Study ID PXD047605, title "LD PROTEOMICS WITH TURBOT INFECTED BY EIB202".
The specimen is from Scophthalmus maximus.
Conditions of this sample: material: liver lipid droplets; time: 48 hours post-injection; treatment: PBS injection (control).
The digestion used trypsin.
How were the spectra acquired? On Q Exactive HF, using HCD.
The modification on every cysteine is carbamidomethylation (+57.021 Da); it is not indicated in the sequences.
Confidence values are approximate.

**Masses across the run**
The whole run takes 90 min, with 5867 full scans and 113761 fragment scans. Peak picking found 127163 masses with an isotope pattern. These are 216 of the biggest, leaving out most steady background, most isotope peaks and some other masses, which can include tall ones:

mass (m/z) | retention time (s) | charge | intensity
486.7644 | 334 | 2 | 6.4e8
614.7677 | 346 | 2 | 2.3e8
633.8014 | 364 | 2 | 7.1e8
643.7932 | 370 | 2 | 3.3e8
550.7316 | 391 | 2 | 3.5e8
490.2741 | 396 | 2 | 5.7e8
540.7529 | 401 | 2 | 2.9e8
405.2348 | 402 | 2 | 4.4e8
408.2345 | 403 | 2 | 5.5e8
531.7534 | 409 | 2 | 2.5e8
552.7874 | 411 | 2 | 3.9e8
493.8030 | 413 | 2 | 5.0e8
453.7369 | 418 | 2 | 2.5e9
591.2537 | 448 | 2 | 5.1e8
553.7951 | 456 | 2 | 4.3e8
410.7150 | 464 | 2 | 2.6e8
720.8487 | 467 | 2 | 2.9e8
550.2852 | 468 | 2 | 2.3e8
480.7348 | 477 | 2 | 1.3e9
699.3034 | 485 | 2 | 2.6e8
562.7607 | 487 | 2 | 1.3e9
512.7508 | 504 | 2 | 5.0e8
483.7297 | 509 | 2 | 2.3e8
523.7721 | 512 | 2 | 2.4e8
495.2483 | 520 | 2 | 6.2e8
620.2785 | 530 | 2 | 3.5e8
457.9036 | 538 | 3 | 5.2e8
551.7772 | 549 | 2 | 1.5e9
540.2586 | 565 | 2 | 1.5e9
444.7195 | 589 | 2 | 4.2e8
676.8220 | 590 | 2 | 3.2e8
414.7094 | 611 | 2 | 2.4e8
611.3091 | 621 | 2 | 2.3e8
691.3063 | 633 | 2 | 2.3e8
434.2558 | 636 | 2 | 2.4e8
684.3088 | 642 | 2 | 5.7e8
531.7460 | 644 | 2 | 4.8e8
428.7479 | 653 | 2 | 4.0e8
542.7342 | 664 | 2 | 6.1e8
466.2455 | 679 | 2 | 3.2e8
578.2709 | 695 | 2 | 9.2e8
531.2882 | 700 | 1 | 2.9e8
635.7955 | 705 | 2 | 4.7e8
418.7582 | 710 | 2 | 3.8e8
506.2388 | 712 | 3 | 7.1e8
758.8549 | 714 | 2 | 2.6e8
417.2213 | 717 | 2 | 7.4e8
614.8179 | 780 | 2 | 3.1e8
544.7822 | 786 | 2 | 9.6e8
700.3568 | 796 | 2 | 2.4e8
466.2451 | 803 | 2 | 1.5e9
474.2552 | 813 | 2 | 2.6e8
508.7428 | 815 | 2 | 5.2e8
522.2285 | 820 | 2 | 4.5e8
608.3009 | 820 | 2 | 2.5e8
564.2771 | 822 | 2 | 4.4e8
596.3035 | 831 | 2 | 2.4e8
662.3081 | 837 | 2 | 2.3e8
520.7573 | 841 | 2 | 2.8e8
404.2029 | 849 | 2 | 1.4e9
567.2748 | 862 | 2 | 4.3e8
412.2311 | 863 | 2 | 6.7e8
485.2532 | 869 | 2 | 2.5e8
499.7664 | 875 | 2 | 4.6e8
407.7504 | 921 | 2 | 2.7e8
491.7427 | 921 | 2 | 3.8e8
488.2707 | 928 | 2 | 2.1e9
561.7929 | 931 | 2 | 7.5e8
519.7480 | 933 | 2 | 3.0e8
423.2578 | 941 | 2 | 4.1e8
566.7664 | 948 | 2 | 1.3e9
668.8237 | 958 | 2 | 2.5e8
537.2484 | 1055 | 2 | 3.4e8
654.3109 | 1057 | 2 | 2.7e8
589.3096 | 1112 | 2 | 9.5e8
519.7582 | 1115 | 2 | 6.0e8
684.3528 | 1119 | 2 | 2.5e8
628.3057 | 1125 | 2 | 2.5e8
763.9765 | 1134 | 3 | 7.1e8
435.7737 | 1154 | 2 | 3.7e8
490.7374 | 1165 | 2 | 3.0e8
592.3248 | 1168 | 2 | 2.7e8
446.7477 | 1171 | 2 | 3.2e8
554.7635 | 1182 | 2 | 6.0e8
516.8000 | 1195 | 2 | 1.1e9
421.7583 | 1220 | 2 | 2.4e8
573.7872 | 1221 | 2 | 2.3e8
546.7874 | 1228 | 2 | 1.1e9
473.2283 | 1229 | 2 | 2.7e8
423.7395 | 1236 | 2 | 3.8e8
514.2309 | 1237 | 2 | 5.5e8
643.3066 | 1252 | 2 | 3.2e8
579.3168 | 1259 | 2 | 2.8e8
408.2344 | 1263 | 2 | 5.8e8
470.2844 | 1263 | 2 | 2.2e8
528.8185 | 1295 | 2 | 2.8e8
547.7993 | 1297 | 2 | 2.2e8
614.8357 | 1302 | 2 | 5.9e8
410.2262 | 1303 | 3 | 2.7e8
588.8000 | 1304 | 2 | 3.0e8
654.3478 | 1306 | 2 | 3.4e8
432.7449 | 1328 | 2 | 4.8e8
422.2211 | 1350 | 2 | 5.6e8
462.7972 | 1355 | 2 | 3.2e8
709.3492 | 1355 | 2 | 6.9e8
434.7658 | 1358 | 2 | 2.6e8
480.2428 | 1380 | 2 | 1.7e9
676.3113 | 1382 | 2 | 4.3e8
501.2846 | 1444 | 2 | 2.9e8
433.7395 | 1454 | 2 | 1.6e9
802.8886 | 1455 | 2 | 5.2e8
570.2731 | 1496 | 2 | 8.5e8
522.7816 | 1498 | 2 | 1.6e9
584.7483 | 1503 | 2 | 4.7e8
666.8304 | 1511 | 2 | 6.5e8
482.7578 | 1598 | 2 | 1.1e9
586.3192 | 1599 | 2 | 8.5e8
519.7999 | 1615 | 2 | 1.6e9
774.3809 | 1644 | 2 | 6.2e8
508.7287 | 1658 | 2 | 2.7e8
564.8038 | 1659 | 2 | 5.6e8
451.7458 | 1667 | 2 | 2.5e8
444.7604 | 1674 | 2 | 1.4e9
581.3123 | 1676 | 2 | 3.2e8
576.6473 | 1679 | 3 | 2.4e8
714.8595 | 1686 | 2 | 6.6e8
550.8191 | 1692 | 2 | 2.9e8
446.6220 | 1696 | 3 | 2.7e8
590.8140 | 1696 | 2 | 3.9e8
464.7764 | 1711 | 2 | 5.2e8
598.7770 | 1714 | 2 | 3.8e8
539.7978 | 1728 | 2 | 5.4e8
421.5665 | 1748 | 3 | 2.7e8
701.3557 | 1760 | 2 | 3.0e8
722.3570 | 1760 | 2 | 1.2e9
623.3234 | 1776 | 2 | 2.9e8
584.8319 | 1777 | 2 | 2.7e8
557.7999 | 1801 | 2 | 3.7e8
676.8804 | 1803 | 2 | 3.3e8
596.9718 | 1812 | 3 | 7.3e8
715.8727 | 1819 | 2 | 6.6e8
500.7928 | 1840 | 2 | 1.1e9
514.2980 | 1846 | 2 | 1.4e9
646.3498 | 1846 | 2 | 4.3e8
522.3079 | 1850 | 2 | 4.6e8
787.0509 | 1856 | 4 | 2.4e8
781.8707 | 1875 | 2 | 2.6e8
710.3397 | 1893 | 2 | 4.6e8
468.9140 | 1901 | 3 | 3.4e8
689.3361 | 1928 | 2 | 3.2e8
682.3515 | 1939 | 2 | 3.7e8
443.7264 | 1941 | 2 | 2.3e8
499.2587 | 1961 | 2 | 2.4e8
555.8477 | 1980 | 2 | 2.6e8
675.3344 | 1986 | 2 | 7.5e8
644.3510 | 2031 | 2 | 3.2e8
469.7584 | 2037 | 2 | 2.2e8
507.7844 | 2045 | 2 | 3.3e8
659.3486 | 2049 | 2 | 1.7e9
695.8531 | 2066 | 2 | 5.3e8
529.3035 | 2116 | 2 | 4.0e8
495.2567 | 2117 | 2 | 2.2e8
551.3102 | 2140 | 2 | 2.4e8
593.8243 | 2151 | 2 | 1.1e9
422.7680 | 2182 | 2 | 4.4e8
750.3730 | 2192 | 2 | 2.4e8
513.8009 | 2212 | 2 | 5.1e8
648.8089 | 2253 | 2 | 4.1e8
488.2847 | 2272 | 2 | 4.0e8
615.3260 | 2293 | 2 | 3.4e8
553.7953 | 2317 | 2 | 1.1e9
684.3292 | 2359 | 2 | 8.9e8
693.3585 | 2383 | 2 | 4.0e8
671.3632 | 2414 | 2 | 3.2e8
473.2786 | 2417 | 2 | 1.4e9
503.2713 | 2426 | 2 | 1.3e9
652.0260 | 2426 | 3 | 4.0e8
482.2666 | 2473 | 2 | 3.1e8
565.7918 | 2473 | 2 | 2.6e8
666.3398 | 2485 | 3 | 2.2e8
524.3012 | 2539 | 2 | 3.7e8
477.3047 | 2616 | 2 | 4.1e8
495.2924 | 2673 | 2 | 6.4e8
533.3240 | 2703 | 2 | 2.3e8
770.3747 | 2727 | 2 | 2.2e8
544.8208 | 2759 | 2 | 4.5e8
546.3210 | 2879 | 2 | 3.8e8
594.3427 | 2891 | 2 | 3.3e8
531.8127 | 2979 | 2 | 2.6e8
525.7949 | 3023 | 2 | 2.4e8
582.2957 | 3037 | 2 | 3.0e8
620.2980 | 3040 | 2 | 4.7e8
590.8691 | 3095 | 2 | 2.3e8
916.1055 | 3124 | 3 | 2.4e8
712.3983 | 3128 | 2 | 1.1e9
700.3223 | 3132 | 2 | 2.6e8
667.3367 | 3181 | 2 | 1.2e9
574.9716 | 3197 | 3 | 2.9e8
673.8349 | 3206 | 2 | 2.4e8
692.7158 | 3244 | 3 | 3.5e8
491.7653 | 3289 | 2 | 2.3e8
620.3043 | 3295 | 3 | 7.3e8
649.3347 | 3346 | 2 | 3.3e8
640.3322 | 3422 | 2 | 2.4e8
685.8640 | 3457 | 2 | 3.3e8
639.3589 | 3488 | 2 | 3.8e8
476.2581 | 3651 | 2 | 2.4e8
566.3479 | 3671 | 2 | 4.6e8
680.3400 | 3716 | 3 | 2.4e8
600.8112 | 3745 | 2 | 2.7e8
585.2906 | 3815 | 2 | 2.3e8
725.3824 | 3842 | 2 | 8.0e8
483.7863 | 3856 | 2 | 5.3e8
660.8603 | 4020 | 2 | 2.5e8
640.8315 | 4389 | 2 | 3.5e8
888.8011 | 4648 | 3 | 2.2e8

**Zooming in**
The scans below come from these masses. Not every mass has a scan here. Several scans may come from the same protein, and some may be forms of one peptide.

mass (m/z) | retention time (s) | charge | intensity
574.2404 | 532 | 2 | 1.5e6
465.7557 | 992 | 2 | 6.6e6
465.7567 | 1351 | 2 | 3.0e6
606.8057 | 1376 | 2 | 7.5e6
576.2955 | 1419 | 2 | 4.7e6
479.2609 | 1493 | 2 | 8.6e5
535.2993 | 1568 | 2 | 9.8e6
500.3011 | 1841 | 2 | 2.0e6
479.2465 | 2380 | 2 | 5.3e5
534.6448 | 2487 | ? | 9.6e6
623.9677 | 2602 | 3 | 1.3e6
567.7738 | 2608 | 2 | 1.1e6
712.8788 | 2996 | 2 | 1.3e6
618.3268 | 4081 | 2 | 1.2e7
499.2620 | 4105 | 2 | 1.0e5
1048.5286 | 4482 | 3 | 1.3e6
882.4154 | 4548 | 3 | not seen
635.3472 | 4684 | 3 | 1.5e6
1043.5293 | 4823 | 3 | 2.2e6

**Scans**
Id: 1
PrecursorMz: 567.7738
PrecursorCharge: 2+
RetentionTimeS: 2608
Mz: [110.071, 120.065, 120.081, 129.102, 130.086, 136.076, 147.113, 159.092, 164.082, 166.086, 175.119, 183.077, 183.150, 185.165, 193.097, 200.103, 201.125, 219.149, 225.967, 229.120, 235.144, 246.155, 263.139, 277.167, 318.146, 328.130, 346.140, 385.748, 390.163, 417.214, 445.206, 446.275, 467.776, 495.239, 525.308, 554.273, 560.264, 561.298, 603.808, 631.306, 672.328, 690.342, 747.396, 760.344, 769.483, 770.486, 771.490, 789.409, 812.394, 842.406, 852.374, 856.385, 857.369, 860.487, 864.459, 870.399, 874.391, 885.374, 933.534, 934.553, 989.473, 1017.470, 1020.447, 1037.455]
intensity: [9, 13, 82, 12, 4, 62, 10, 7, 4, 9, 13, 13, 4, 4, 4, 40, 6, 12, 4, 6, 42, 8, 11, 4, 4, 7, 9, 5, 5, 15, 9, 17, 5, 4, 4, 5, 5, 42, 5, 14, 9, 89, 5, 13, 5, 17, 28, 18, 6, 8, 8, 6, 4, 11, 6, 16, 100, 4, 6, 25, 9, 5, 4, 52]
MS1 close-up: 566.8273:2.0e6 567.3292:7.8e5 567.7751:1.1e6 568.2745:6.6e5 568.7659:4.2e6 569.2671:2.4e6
Best match: [Gln->pyro-Glu]-QSFVEDSLAR
Estimated probability: 0.99
Source protein: Serpin domain-containing protein (F2P81_024854, A0A6A4RLZ5)
Labelled peaks:
ion	m/z
imm(F)	120.081
y1	175.119
y2	246.155
a3	318.146
b3-H2O	328.130
b3	346.140
a4	417.214
b4	445.206
y4	446.275
y5	561.298
y6-H2O	672.328
y6	690.342
y7	789.409

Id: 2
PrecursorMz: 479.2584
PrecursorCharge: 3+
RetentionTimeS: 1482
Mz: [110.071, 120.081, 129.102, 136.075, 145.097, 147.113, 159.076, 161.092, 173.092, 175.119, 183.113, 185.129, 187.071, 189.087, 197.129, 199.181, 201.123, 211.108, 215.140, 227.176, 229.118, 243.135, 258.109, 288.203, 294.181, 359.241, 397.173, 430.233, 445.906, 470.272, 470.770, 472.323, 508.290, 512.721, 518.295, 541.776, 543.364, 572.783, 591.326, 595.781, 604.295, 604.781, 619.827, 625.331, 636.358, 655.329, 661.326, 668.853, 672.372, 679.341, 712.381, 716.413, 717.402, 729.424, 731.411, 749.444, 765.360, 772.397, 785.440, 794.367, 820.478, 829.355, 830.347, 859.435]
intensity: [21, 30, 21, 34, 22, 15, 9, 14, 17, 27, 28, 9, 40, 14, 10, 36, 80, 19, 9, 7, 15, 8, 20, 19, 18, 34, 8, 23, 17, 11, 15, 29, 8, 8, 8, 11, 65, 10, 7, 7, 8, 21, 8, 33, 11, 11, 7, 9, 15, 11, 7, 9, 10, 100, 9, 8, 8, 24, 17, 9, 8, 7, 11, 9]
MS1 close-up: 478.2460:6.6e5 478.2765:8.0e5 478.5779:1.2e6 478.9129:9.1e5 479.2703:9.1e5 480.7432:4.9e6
Best match: VSSGGDIALHLNPR
Estimated probability: 0.90
Source protein: Galectin (F2P81_024653, A0A6A4RPY0)
Labelled peaks:
ion	m/z
imm(H)	110.071
y1	175.119
y12++	625.331
y5	636.358
y13++	668.853
y6	749.444
y7	820.478
Probable co-eluting peptide: EVGEALALR, charge 2, m/z 479.27; its peaks: b2 229.118, y2 288.203, y3 359.241, y4 472.323, y5 543.364, y7 729.424

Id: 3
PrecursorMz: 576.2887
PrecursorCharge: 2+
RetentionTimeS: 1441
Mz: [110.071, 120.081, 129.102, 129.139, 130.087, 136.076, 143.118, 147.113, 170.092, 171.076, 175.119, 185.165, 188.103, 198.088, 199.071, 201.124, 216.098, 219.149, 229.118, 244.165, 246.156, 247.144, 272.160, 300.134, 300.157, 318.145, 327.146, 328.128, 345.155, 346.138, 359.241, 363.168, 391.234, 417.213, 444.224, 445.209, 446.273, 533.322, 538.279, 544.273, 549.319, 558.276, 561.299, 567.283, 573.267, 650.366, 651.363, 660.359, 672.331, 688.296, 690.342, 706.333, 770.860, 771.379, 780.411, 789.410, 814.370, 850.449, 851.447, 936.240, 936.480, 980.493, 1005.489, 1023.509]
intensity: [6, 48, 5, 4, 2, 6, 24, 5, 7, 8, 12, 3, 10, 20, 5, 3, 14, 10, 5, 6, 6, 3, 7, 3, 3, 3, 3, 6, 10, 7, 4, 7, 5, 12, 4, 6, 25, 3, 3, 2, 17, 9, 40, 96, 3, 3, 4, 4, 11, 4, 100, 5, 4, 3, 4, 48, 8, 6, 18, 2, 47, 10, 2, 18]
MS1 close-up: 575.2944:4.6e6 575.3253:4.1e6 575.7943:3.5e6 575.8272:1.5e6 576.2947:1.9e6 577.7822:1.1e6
Relative to scan 1, the neutral mass is about 17.03 Da heavier. The peaks in common include that scan's y1, y2, y4, y5, y6 and y7. Shifted by that mass: that scan's b3 to 363.168.
Best match: QSFVEDSLAR
Estimated probability: 0.99
Source protein: Serpin domain-containing protein (F2P81_024854, A0A6A4RLZ5)
Labelled peaks:
ion	m/z
imm(F)	120.081
y1	175.119
a2	188.103
b2-H2O	198.088
b2-NH3	199.071
int. SL	201.124
b2	216.098
int. FV-CO	219.149
int. VE	229.118
y2	246.156
int. FV	247.144
int. SLA	272.160
b3-H2O	345.155
b3-NH3	346.138
y3	359.241
b3	363.168
b4-H2O	444.224
b4-NH3	445.209
y4	446.273
y5-NH3	544.273
y5	561.299
p-H2O++	567.283
b5-H2O	573.267
y6-H2O	672.331
b6-H2O	688.296
y6	690.342
y7	789.410
y8	936.480
y9	1023.509

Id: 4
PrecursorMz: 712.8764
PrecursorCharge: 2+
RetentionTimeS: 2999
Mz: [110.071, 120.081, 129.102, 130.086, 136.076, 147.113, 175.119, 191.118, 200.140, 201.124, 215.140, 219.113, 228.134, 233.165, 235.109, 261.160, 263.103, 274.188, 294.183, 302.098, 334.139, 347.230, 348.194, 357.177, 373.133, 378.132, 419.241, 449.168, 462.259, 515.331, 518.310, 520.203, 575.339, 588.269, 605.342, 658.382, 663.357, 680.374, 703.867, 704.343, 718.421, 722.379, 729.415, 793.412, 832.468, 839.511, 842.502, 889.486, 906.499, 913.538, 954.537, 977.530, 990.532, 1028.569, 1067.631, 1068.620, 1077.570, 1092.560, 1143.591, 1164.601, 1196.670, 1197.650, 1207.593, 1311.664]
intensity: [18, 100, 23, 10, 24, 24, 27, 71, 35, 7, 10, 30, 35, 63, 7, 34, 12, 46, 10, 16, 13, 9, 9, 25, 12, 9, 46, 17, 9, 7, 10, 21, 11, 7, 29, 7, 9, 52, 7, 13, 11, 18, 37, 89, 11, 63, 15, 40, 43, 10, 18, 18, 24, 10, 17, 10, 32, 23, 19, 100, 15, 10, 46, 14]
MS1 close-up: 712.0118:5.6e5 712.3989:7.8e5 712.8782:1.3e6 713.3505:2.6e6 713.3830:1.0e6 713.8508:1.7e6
Best match: IFSSTGNLSVPFR
Estimated probability: 0.90
Source protein: Galectin (F2P81_024653, A0A6A4RPY0)
Labelled peaks:
ion	m/z
imm(F)	120.081
y1	175.119
a2	233.165
b2	261.160
b3	348.194
y3	419.241
y4	518.310
y5	605.342
y6	718.421
y7	832.468
y8	889.486
y9	990.532
y10	1077.570
y11	1164.601
y12	1311.664
Probable co-eluting peptide: AFDDAIAM[Oxidation]LDTVK, charge 2, m/z 713.35; its peaks: y1 147.113, b2 219.113, b3 334.139, y3 347.230, b4 449.168, y4 462.259, b5 520.203, y5 575.339, y6 722.379, y7 793.412, y8 906.499, y9 977.530, y10 1092.560, y11 1207.593

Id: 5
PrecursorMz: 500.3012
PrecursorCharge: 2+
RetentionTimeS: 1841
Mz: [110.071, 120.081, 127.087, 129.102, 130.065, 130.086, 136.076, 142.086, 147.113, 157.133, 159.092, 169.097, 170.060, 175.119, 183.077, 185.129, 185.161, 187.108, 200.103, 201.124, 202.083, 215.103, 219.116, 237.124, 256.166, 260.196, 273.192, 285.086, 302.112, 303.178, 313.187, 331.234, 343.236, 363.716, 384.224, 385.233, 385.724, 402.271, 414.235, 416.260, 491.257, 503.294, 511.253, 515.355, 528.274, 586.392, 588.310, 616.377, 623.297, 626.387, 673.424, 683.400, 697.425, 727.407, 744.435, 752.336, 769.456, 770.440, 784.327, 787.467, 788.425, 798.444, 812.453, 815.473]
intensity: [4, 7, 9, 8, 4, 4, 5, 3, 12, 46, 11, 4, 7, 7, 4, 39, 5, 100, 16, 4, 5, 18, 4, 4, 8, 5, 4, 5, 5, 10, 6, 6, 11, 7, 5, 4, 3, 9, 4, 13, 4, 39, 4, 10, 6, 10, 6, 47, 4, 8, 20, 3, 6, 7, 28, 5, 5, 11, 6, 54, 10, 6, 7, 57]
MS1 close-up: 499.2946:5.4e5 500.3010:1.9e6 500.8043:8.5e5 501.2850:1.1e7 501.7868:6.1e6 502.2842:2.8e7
Best match: ALAQLSLGAR
Estimated probability: 0.99
Source protein: Serpin domain-containing protein (F2P81_024854, A0A6A4RLZ5)
Labelled peaks:
ion	m/z
a2	157.133
y1	175.119
b2	185.129
int. AQ	200.103
int. LS	201.124
b3	256.166
y3	303.178
int. LAQ	313.187
y7-H2O++	363.716
b4	384.224
y4	416.260
y5	503.294
y6	616.377
b7	697.425
y7-NH3	727.407
y7	744.435
y8-NH3	798.444
y8	815.473

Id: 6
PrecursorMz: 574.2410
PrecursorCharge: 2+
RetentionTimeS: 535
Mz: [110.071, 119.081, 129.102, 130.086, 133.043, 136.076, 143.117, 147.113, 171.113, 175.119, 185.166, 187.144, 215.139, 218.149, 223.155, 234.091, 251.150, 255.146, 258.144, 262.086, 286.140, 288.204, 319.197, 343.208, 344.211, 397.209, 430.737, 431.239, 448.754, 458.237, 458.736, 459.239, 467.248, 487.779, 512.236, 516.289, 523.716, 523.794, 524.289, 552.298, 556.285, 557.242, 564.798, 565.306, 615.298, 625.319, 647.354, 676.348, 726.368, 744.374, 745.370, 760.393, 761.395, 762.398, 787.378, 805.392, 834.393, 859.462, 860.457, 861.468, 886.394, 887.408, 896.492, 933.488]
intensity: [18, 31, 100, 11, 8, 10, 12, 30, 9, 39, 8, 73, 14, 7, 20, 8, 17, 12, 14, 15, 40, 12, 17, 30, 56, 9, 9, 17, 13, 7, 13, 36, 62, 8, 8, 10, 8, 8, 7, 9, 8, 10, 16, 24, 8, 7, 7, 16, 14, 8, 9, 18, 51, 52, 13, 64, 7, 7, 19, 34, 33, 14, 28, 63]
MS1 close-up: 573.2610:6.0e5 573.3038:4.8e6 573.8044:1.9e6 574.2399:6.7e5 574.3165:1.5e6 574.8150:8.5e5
Best match: TCCTLDYSK
Estimated probability: 0.90
Source protein: RPE-retinal G protein-coupled receptor (RGR, A0A2U9CBJ6)
Labelled peaks:
ion	m/z
y1-H2O	129.102
y1-NH3	130.086
imm(C(cam))	133.043
imm(Y)	136.076
y1	147.113
a2	234.091
b2	262.086
y3	397.209
y4	512.236
y8++	523.716
y5	625.319
y6	726.368
y7	886.394
Probable co-eluting peptide: TLKEELDTAK, charge 2, m/z 574.31; its peaks: b2 215.139, y2 218.149, y3 319.197, y6 676.348, y7 805.392, y8 933.488

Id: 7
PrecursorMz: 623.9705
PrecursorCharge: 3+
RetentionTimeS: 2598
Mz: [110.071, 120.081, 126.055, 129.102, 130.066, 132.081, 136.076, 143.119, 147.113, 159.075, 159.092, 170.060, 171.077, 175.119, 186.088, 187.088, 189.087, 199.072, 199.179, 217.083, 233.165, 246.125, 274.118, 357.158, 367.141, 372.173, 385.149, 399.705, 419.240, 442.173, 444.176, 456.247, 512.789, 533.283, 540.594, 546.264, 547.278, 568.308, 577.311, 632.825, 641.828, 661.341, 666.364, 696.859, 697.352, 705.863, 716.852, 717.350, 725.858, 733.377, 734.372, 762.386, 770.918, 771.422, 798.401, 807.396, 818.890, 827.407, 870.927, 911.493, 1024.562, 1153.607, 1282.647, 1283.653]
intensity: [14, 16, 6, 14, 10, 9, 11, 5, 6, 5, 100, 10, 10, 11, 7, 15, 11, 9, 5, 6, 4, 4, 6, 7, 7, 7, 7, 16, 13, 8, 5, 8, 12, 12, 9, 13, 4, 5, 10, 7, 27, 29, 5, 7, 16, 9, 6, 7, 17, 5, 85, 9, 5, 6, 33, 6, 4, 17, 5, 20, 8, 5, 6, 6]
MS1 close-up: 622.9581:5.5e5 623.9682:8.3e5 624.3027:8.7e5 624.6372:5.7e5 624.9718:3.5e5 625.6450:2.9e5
Best match: ESWGQEEILHQNPFR
Estimated probability: 0.99
Source protein: Galectin (F2P81_024653, A0A6A4RPY0)
Labelled peaks:
ion	m/z
imm(H)	110.071
imm(F)	120.081
imm(W)	159.092
y1	175.119
int. GQ	186.088
a2	189.087
b2-H2O	199.072
b2	217.083
int. SW-CO	246.125
int. SW	274.118
b3-H2O	385.149
y6++	399.705
y3	419.240
b4-H2O	442.173
int. GQEE	444.176
y7++	456.247
y8++	512.789
y4	533.283
y9-H2O++	568.308
y9++	577.311
y10-H2O++	632.825
y10++	641.828
y5	661.341
y11-H2O++	696.859
y11-NH3++	697.352
y11++	705.863
y12-NH3++	725.858
y12++	734.372
y6	798.401
y13-NH3++	818.890
y13++	827.407
y14++	870.927
y7	911.493
y8	1024.562
y9	1153.607
y10	1282.647
y10 isotope	1283.653

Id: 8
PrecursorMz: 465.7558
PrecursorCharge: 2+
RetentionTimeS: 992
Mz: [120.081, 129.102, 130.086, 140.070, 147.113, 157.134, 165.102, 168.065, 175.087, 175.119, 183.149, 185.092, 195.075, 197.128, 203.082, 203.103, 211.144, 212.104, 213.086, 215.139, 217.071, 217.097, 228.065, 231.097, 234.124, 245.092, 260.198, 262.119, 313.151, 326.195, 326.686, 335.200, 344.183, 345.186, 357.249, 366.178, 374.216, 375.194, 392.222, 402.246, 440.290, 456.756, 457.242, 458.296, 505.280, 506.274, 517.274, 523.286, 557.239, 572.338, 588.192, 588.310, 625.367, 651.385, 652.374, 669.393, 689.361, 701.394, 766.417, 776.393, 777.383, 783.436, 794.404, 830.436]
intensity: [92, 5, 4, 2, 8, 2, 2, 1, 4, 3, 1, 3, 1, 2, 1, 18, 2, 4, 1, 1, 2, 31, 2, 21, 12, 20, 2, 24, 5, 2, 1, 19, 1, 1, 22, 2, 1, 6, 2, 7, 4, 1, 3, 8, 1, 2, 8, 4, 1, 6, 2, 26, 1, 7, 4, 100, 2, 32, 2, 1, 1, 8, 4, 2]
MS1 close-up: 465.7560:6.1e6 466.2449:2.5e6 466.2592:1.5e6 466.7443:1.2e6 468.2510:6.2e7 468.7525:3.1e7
Best match: FNPNTPLK
Estimated probability: 0.99
Source protein: RPE-retinal G protein-coupled receptor (RGR, A0A2U9CBJ6)
Labelled peaks:
ion	m/z
imm(F)	120.081
y1-H2O	129.102
y1-NH3	130.086
y1	147.113
int. PL-CO	183.149
int. PL	211.144
int. NP	212.104
a2	234.124
b2-NH3	245.092
y2	260.198
b2	262.119
int. PNT	313.151
y6-H2O++	326.195
y6-NH3++	326.686
y6++	335.200
y3	357.249
y7++	392.222
y4-H2O	440.290
p-NH3++	457.242
y4	458.296
int. PNTPL	523.286
b5-NH3	557.239
y5	572.338
y6-H2O	651.385
y6	669.393
y7	783.436
Probable co-eluting peptide: TEIADLNR, charge 2, m/z 466.25; its peaks: y1 175.119, b2 231.097, b3 344.183, y3 402.246, y4 517.274, y5 588.310, y6 701.394, y7 830.436

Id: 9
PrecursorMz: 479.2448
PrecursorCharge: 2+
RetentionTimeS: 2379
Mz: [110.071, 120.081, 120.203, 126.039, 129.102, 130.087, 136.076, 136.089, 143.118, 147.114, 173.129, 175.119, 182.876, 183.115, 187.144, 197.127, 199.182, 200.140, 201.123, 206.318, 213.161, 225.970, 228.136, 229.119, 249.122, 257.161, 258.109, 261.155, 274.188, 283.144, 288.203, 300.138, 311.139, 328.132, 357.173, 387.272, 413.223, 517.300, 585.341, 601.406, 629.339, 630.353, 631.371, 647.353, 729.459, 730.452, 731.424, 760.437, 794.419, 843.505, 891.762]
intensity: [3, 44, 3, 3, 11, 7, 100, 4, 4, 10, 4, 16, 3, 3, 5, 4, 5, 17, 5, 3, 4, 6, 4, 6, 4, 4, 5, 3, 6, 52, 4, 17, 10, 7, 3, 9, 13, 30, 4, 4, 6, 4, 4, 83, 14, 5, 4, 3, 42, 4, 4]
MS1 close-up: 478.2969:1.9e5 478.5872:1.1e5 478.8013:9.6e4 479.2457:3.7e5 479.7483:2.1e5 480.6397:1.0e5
Best match: YFEMIVR
Estimated probability: 0.80
Competing matches: something unlisted, probability 0.20
Source protein: Galectin (F2P81_024653, A0A6A4RPY0), if the peptide is right
Labelled peaks:
ion	m/z
imm(F)	120.081
imm(Y)	136.076
y1	175.119
int. IV	213.161
y2-NH3	257.161
y2	274.188
a2	283.144
b2	311.139
y3	387.272
y5-H2O	629.339
y5	647.353
y6	794.419

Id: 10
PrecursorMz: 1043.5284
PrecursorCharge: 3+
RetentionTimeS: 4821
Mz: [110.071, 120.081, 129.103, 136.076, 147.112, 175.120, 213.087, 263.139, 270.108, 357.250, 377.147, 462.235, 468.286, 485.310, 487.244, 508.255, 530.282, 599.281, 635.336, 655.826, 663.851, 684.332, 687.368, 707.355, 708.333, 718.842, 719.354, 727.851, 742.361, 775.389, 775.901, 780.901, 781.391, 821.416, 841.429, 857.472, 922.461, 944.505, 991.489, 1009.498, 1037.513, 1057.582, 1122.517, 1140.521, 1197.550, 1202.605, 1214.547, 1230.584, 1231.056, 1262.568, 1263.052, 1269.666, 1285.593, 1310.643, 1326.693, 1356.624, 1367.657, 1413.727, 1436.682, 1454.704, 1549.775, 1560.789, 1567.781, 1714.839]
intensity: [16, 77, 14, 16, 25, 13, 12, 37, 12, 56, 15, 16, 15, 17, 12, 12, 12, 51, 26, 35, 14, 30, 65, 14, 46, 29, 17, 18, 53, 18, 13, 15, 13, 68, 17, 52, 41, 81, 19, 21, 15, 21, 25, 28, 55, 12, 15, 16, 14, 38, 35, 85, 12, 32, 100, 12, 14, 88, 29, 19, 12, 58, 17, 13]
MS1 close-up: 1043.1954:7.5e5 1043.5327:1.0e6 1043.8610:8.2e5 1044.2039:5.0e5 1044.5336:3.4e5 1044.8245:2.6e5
Best match: HELQEALTSMGLGSLFSGPDLSGISDQPLK isolated at M+1
Estimated probability: 0.99
Source protein: Serpin domain-containing protein (F2P81_024854, A0A6A4RLZ5)
Labelled peaks:
ion	m/z
imm(H)	110.071
imm(F)	120.081
y1-H2O	129.103
y1	147.112
int. PD	213.087
int. GPD	270.108
y3	357.250
int. TSMG	377.147
y4-NH3	468.286
y4	485.310
b4	508.255
b11++	599.281
y12++	635.336
b12++	655.826
y13++	663.851
b13++	684.332
y6	687.368
y14++	707.355
b6	708.333
b14-H2O++	718.842
b14++	727.851
b15-H2O++	775.389
y15++	780.901
b7	821.416
y8	857.472
b8	922.461
y9	944.505
b9-H2O	991.489
b9	1009.498
p-NH3+++	1037.513
y10	1057.582
b10-H2O	1122.517
b10	1140.521
b11	1197.550
y12	1269.666
b12	1310.643
y13	1326.693
b13	1367.657
y14	1413.727
b14-H2O	1436.682
b14	1454.704
b15-H2O	1549.775
y15	1560.789
b15	1567.781
b16	1714.839

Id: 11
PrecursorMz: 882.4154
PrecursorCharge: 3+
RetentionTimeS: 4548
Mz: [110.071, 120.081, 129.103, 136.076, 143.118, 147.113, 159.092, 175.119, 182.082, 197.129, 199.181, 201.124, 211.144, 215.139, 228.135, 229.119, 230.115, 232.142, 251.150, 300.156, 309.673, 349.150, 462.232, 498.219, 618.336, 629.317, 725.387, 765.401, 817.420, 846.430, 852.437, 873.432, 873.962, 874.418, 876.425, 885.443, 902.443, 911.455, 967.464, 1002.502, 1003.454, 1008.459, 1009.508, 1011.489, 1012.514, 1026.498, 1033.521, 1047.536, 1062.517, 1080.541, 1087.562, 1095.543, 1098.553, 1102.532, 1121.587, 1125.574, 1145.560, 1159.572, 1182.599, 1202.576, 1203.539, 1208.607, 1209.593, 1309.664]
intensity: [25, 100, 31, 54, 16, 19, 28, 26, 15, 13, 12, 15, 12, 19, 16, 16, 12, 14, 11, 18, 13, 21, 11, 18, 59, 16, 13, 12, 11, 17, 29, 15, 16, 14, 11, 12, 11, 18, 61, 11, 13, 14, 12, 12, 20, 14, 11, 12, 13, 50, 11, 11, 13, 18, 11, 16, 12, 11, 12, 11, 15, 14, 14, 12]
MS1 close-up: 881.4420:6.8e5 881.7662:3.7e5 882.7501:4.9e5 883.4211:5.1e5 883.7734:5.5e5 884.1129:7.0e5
Best match: NSFLSQSWGAEETQLDSFPFAAGR
Estimated probability: 0.90
Source protein: Galectin (F2P81_024653, A0A6A4RPY0)
Labelled peaks:
ion	m/z
imm(F)	120.081
imm(W)	159.092
y1	175.119
y2	232.142
y6++	309.673
b3	349.150
b4	462.232
y6	618.336
y7	765.401
y8	852.437
y9	967.464
y10	1080.541
y11	1208.607
y12	1309.664

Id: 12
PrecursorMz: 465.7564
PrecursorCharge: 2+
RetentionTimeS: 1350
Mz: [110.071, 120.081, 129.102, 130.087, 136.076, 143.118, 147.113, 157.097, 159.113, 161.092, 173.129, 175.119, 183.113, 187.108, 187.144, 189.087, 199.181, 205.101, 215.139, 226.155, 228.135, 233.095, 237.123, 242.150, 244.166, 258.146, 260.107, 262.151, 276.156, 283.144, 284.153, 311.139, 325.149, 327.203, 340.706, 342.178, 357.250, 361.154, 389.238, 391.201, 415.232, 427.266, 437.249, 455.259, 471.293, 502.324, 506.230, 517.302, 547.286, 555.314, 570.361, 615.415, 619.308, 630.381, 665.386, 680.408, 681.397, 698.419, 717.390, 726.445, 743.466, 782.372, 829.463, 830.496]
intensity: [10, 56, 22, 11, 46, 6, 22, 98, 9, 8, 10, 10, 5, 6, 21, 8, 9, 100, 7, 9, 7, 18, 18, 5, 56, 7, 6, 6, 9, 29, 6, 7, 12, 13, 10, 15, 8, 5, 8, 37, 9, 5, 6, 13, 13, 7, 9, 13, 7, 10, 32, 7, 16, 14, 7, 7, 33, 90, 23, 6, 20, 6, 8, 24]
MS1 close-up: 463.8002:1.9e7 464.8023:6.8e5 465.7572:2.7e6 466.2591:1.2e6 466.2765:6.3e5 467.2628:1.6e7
Best match: TMQVNLPK
Estimated probability: 0.99
Source protein: Serpin domain-containing protein (F2P81_024854, A0A6A4RLZ5)
Labelled peaks:
ion	m/z
y1-H2O	129.102
y1-NH3	130.087
y1	147.113
a2	205.101
y2-H2O	226.155
b2	233.095
y2	244.166
int. VNL	327.203
int. QVN	342.178
y3	357.250
b3	361.154
y7++	415.232
int. QVNL	455.259
y4	471.293
y5	570.361
y6-NH3	681.397
y6	698.419
y7	829.463
Probable co-eluting peptide: FYIDPM[Oxidation]K, charge 2, m/z 465.22; its peaks: b2 311.139, y3 391.201, y4 506.230, y5 619.308, y6 782.372

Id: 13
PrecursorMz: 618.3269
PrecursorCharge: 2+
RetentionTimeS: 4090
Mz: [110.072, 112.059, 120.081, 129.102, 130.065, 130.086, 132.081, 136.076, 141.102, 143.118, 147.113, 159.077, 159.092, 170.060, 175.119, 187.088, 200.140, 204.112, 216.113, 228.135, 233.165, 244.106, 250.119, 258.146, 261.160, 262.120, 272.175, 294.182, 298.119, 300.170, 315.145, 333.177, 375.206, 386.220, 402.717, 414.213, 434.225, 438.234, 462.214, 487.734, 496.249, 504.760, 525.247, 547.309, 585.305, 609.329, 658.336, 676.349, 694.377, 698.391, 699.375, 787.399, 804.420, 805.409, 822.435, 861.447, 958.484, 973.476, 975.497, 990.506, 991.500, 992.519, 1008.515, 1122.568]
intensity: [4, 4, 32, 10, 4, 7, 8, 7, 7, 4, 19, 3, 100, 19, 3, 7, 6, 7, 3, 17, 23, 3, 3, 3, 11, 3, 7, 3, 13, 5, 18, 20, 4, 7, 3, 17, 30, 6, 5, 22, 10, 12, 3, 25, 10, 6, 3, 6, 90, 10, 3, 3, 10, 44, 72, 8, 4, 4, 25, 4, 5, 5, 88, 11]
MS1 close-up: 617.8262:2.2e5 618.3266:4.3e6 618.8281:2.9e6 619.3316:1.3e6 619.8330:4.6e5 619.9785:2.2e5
Best match: GGIWQFLTGEK
Estimated probability: 0.99
Source protein: RPE-retinal G protein-coupled receptor (RGR, A0A2U9CBJ6)
Labelled peaks:
ion	m/z
imm(F)	120.081
y1-H2O	129.102
y1-NH3	130.086
y1	147.113
int. TG	159.077
imm(W)	159.092
a3	200.140
b3	228.135
y2-H2O	258.146
int. IW-CO	272.175
int. IW	300.170
int. WQ	315.145
y3	333.177
a4	386.220
y7-H2O++	402.717
b4	414.213
y4	434.225
int. WQF	462.214
y8-NH3++	496.249
y8++	504.760
b5-NH3	525.247
y5	547.309
y6	694.377
y7-H2O	804.420
y7-NH3	805.409
y7	822.435
y8-H2O	990.506
y8	1008.515
Probable co-eluting peptide: IFNYLFGSFK, charge 2, m/z 618.33; its peaks: b2 261.160, y2 294.182, b3 375.206, y4 438.234, y5 585.305, y6 698.391, y7 861.447, y8 975.497, y9 1122.568

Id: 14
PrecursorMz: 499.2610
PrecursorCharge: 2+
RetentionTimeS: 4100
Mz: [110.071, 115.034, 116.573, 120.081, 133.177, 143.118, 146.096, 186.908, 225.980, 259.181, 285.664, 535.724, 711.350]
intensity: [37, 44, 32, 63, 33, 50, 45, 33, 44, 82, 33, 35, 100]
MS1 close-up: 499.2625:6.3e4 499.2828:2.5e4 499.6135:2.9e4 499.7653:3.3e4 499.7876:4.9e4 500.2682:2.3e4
Best match: AKSLGHGDGR
Estimated probability: 0.60
Competing matches: something unlisted, probability 0.40
Source protein: DUF4745 domain-containing protein (LOC118302679, A0A8D3AC19), if the peptide is right
Labelled peaks:
ion	m/z
imm(H)	110.071
a3	259.181
y7	711.350

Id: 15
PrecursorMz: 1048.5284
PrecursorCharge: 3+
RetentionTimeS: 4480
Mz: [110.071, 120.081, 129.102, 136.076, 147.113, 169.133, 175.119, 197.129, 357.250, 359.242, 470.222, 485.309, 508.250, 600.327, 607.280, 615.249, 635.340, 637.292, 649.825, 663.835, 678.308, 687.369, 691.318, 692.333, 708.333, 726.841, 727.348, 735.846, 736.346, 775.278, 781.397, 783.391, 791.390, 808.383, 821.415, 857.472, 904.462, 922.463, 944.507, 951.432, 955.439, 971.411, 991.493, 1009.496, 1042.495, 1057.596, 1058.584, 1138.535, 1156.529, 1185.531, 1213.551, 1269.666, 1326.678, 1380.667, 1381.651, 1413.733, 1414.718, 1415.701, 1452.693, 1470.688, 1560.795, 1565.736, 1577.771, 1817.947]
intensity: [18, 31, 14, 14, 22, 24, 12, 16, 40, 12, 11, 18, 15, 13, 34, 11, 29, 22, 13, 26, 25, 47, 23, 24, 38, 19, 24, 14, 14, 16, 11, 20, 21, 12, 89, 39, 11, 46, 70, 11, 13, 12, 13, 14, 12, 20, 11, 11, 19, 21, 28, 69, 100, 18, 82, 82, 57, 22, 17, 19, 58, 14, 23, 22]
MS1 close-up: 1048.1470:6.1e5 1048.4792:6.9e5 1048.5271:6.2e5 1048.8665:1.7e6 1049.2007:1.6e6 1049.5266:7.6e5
Best match: HELQEALTSM[Oxidation]GLGSLFSGPDLSGISDQPLK
Estimated probability: 0.99
Source protein: Serpin domain-containing protein (F2P81_024854, A0A6A4RLZ5)
Labelled peaks:
ion	m/z
imm(H)	110.071
imm(F)	120.081
y1-H2O	129.102
y1	147.113
y3	357.250
int. PDLSG	470.222
y4	485.309
b4	508.250
y5	600.327
b11++	607.280
y12++	635.340
b5	637.292
y6	687.369
b13++	692.333
b6	708.333
b14-H2O++	726.841
b14-H2O++ isotope	727.348
b14++	735.846
b14++ isotope	736.346
b15-H2O++	783.391
b7	821.415
y8	857.472
b8-H2O	904.462
b8	922.463
y9	944.507
b9-H2O	991.493
b9	1009.496
y10	1057.596
b10-H2O	1138.535
b10	1156.529
b11	1213.551
y12	1269.666
y13	1326.678
y14	1413.733
b14-H2O	1452.693
b14	1470.688
y15	1560.795
y18	1817.947

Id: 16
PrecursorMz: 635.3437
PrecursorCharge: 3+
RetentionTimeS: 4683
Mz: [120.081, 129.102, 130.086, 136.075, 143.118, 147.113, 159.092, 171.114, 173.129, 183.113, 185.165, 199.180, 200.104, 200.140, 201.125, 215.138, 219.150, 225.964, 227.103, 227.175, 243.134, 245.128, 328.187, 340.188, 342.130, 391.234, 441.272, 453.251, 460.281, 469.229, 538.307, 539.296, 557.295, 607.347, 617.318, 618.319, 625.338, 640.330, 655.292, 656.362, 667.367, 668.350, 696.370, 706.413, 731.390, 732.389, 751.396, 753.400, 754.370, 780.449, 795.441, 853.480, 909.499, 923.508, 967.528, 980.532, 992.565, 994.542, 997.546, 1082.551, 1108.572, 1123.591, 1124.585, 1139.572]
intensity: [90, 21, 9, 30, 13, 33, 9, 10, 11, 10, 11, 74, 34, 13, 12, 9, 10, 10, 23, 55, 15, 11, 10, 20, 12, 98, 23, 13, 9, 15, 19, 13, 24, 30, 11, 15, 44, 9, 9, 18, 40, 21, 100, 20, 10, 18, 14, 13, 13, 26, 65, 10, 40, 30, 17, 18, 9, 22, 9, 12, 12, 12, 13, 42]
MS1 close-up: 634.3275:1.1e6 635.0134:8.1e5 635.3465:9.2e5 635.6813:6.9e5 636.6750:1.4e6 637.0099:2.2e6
Best match: LLVDPELEAQVASFPFK isolated at M+1
Estimated probability: 0.99
Source protein: Serpin domain-containing protein (F2P81_024854, A0A6A4RLZ5)
Labelled peaks:
ion	m/z
imm(F)	120.081
y1-H2O	129.102
y1-NH3	130.086
int. VA-CO	143.118
y1	147.113
int. VA	171.114
a2	199.180
int. AQ	200.104
int. EL-CO	215.138
int. PE	227.103
b2	227.175
int. EL	243.134
int. FP	245.128
int. LVD	328.187
int. PEL	340.188
int. DPE	342.130
y3	391.234
b4	441.272
y8-H2O++	453.251
int. PELE	469.229
y4	538.307
y5	625.338
b6	667.367
y6	696.370
b7	780.449
y7	795.441
b8	909.499
y8	923.508
b9	980.532
y9	994.542
b10	1108.572
y10	1123.591
y10 isotope	1124.585

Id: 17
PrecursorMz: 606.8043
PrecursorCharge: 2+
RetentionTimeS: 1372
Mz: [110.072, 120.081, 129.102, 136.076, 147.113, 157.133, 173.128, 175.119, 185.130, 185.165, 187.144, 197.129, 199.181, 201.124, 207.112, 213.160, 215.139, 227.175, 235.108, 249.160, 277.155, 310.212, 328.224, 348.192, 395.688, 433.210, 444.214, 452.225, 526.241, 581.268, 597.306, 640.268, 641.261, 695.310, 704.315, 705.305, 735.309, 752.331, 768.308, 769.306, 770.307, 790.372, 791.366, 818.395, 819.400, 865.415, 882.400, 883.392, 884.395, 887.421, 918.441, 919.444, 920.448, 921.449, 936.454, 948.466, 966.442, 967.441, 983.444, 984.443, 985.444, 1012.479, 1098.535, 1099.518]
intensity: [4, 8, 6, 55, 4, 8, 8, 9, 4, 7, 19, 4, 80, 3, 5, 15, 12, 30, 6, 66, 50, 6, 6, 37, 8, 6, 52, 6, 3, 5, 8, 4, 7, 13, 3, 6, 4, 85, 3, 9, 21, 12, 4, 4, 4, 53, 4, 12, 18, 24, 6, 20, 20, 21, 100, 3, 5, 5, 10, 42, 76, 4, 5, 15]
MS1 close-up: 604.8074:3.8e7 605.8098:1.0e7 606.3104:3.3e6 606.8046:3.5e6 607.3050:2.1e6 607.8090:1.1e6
Best match: LYALGNENYR
Estimated probability: 0.99
Source protein: RPE-retinal G protein-coupled receptor (RGR, A0A2U9CBJ6)
Labelled peaks:
ion	m/z
imm(Y)	136.076
int. AL-CO	157.133
y1	175.119
int. AL	185.130
int. YA-CO	207.112
int. YA	235.108
a2	249.160
b2	277.155
b3	348.192
y7++	433.210
y3	452.225
y4	581.268
y5	695.310
y6-NH3	735.309
y6	752.331
y7	865.415
y8-H2O	918.441
y8	936.454
y9	1099.518

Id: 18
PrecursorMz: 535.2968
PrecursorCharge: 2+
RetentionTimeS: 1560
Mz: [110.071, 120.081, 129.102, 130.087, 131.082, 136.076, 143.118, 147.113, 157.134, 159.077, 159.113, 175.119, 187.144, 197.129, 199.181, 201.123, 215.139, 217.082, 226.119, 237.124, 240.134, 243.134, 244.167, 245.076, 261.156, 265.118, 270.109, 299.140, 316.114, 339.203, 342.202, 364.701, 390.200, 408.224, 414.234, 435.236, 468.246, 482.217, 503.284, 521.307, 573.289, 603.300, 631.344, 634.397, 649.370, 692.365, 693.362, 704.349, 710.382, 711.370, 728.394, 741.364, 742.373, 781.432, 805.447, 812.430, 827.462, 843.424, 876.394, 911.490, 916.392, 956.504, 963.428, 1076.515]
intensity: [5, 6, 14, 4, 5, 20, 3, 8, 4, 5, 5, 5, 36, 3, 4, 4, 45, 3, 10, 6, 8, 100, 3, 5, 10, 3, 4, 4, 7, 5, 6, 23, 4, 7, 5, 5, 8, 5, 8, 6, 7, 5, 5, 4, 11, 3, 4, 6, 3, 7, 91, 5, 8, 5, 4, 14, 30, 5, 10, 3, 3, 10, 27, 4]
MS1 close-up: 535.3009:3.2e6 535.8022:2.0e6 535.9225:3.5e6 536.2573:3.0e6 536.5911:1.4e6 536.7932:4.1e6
Best match: IEVPQIENK
Estimated probability: 0.99
Source protein: RPE-retinal G protein-coupled receptor (RGR, A0A2U9CBJ6)
Labelled peaks:
ion	m/z
y1-H2O	129.102
y1-NH3	130.087
y1	147.113
int. VP	197.129
a2	215.139
int. PQ	226.119
b2	243.134
y2	261.156
int. PQI	339.203
b3	342.202
y6++	364.701
y3	390.200
y7++	414.234
int. PQIE	468.246
y4	503.284
y5	631.344
y6-H2O	710.382
y6-NH3	711.370
y6	728.394
y7	827.462
y8	956.504
Probable co-eluting peptide: ASEM[Oxidation]LLFNK, charge 2, m/z 534.77; its peaks: b2 159.077, y3 408.224, y4 521.307, y5 634.397, y6 781.432

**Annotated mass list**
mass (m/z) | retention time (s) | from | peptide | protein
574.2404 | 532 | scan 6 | TCCTLDYSK | RGR
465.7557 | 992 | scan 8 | FNPNTPLK | RGR
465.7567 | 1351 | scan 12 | TMQVNLPK | Serpin domain-containing protein (A0A6A4RLZ5)
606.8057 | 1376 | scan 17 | LYALGNENYR | RGR
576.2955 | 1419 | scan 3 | QSFVEDSLAR | Serpin domain-containing protein (A0A6A4RLZ5)
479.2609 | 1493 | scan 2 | VSSGGDIALHLNPR | Galectin (A0A6A4RPY0)
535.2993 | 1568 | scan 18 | IEVPQIENK | RGR
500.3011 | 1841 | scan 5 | ALAQLSLGAR | Serpin domain-containing protein (A0A6A4RLZ5)
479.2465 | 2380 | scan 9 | YFEMIVR (uncertain) | Galectin (A0A6A4RPY0), if the peptide is right
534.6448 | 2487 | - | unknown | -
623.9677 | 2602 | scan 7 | ESWGQEEILHQNPFR | Galectin (A0A6A4RPY0)
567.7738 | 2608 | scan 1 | [Gln->pyro-Glu]-QSFVEDSLAR | Serpin domain-containing protein (A0A6A4RLZ5)
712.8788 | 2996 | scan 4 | IFSSTGNLSVPFR | Galectin (A0A6A4RPY0)
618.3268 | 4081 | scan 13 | GGIWQFLTGEK | RGR
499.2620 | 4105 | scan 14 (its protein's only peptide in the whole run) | AKSLGHGDGR (uncertain) | DUF4745 domain-containing protein (A0A8D3AC19), if the peptide is right (rests on one peptide)
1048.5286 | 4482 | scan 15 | HELQEALTSM[Oxidation]GLGSLFSGPDLSGISDQPLK | Serpin domain-containing protein (A0A6A4RLZ5)
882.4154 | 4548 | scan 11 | NSFLSQSWGAEETQLDSFPFAAGR | Galectin (A0A6A4RPY0)
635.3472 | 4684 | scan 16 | LLVDPELEAQVASFPFK isolated at M+1 | Serpin domain-containing protein (A0A6A4RLZ5)
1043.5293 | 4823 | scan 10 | HELQEALTSMGLGSLFSGPDLSGISDQPLK isolated at M+1 | Serpin domain-containing protein (A0A6A4RLZ5)

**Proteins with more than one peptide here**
- Scans 1, 3, 5, 10, 12, 15 and 16: 5 peptides of Serpin domain-containing protein (F2P81_024854, A0A6A4RLZ5). These scans cover residues 214-223, 274-283, 370-386, 424-431 and 438-467 of its 615 residues.
- Scans 2, 4, 7 and 11: 4 peptides of Galectin (F2P81_024653, A0A6A4RPY0). These scans cover residues 53-67, 142-154, 186-199 and 208-231 of its 283 residues. Scan 9 may belong here too.
- Scans 6, 8, 13, 17 and 18: 5 peptides of RPE-retinal G protein-coupled receptor (RGR, A0A2U9CBJ6). These scans cover residues 160-168, 211-218 and 264-293 of its 295 residues.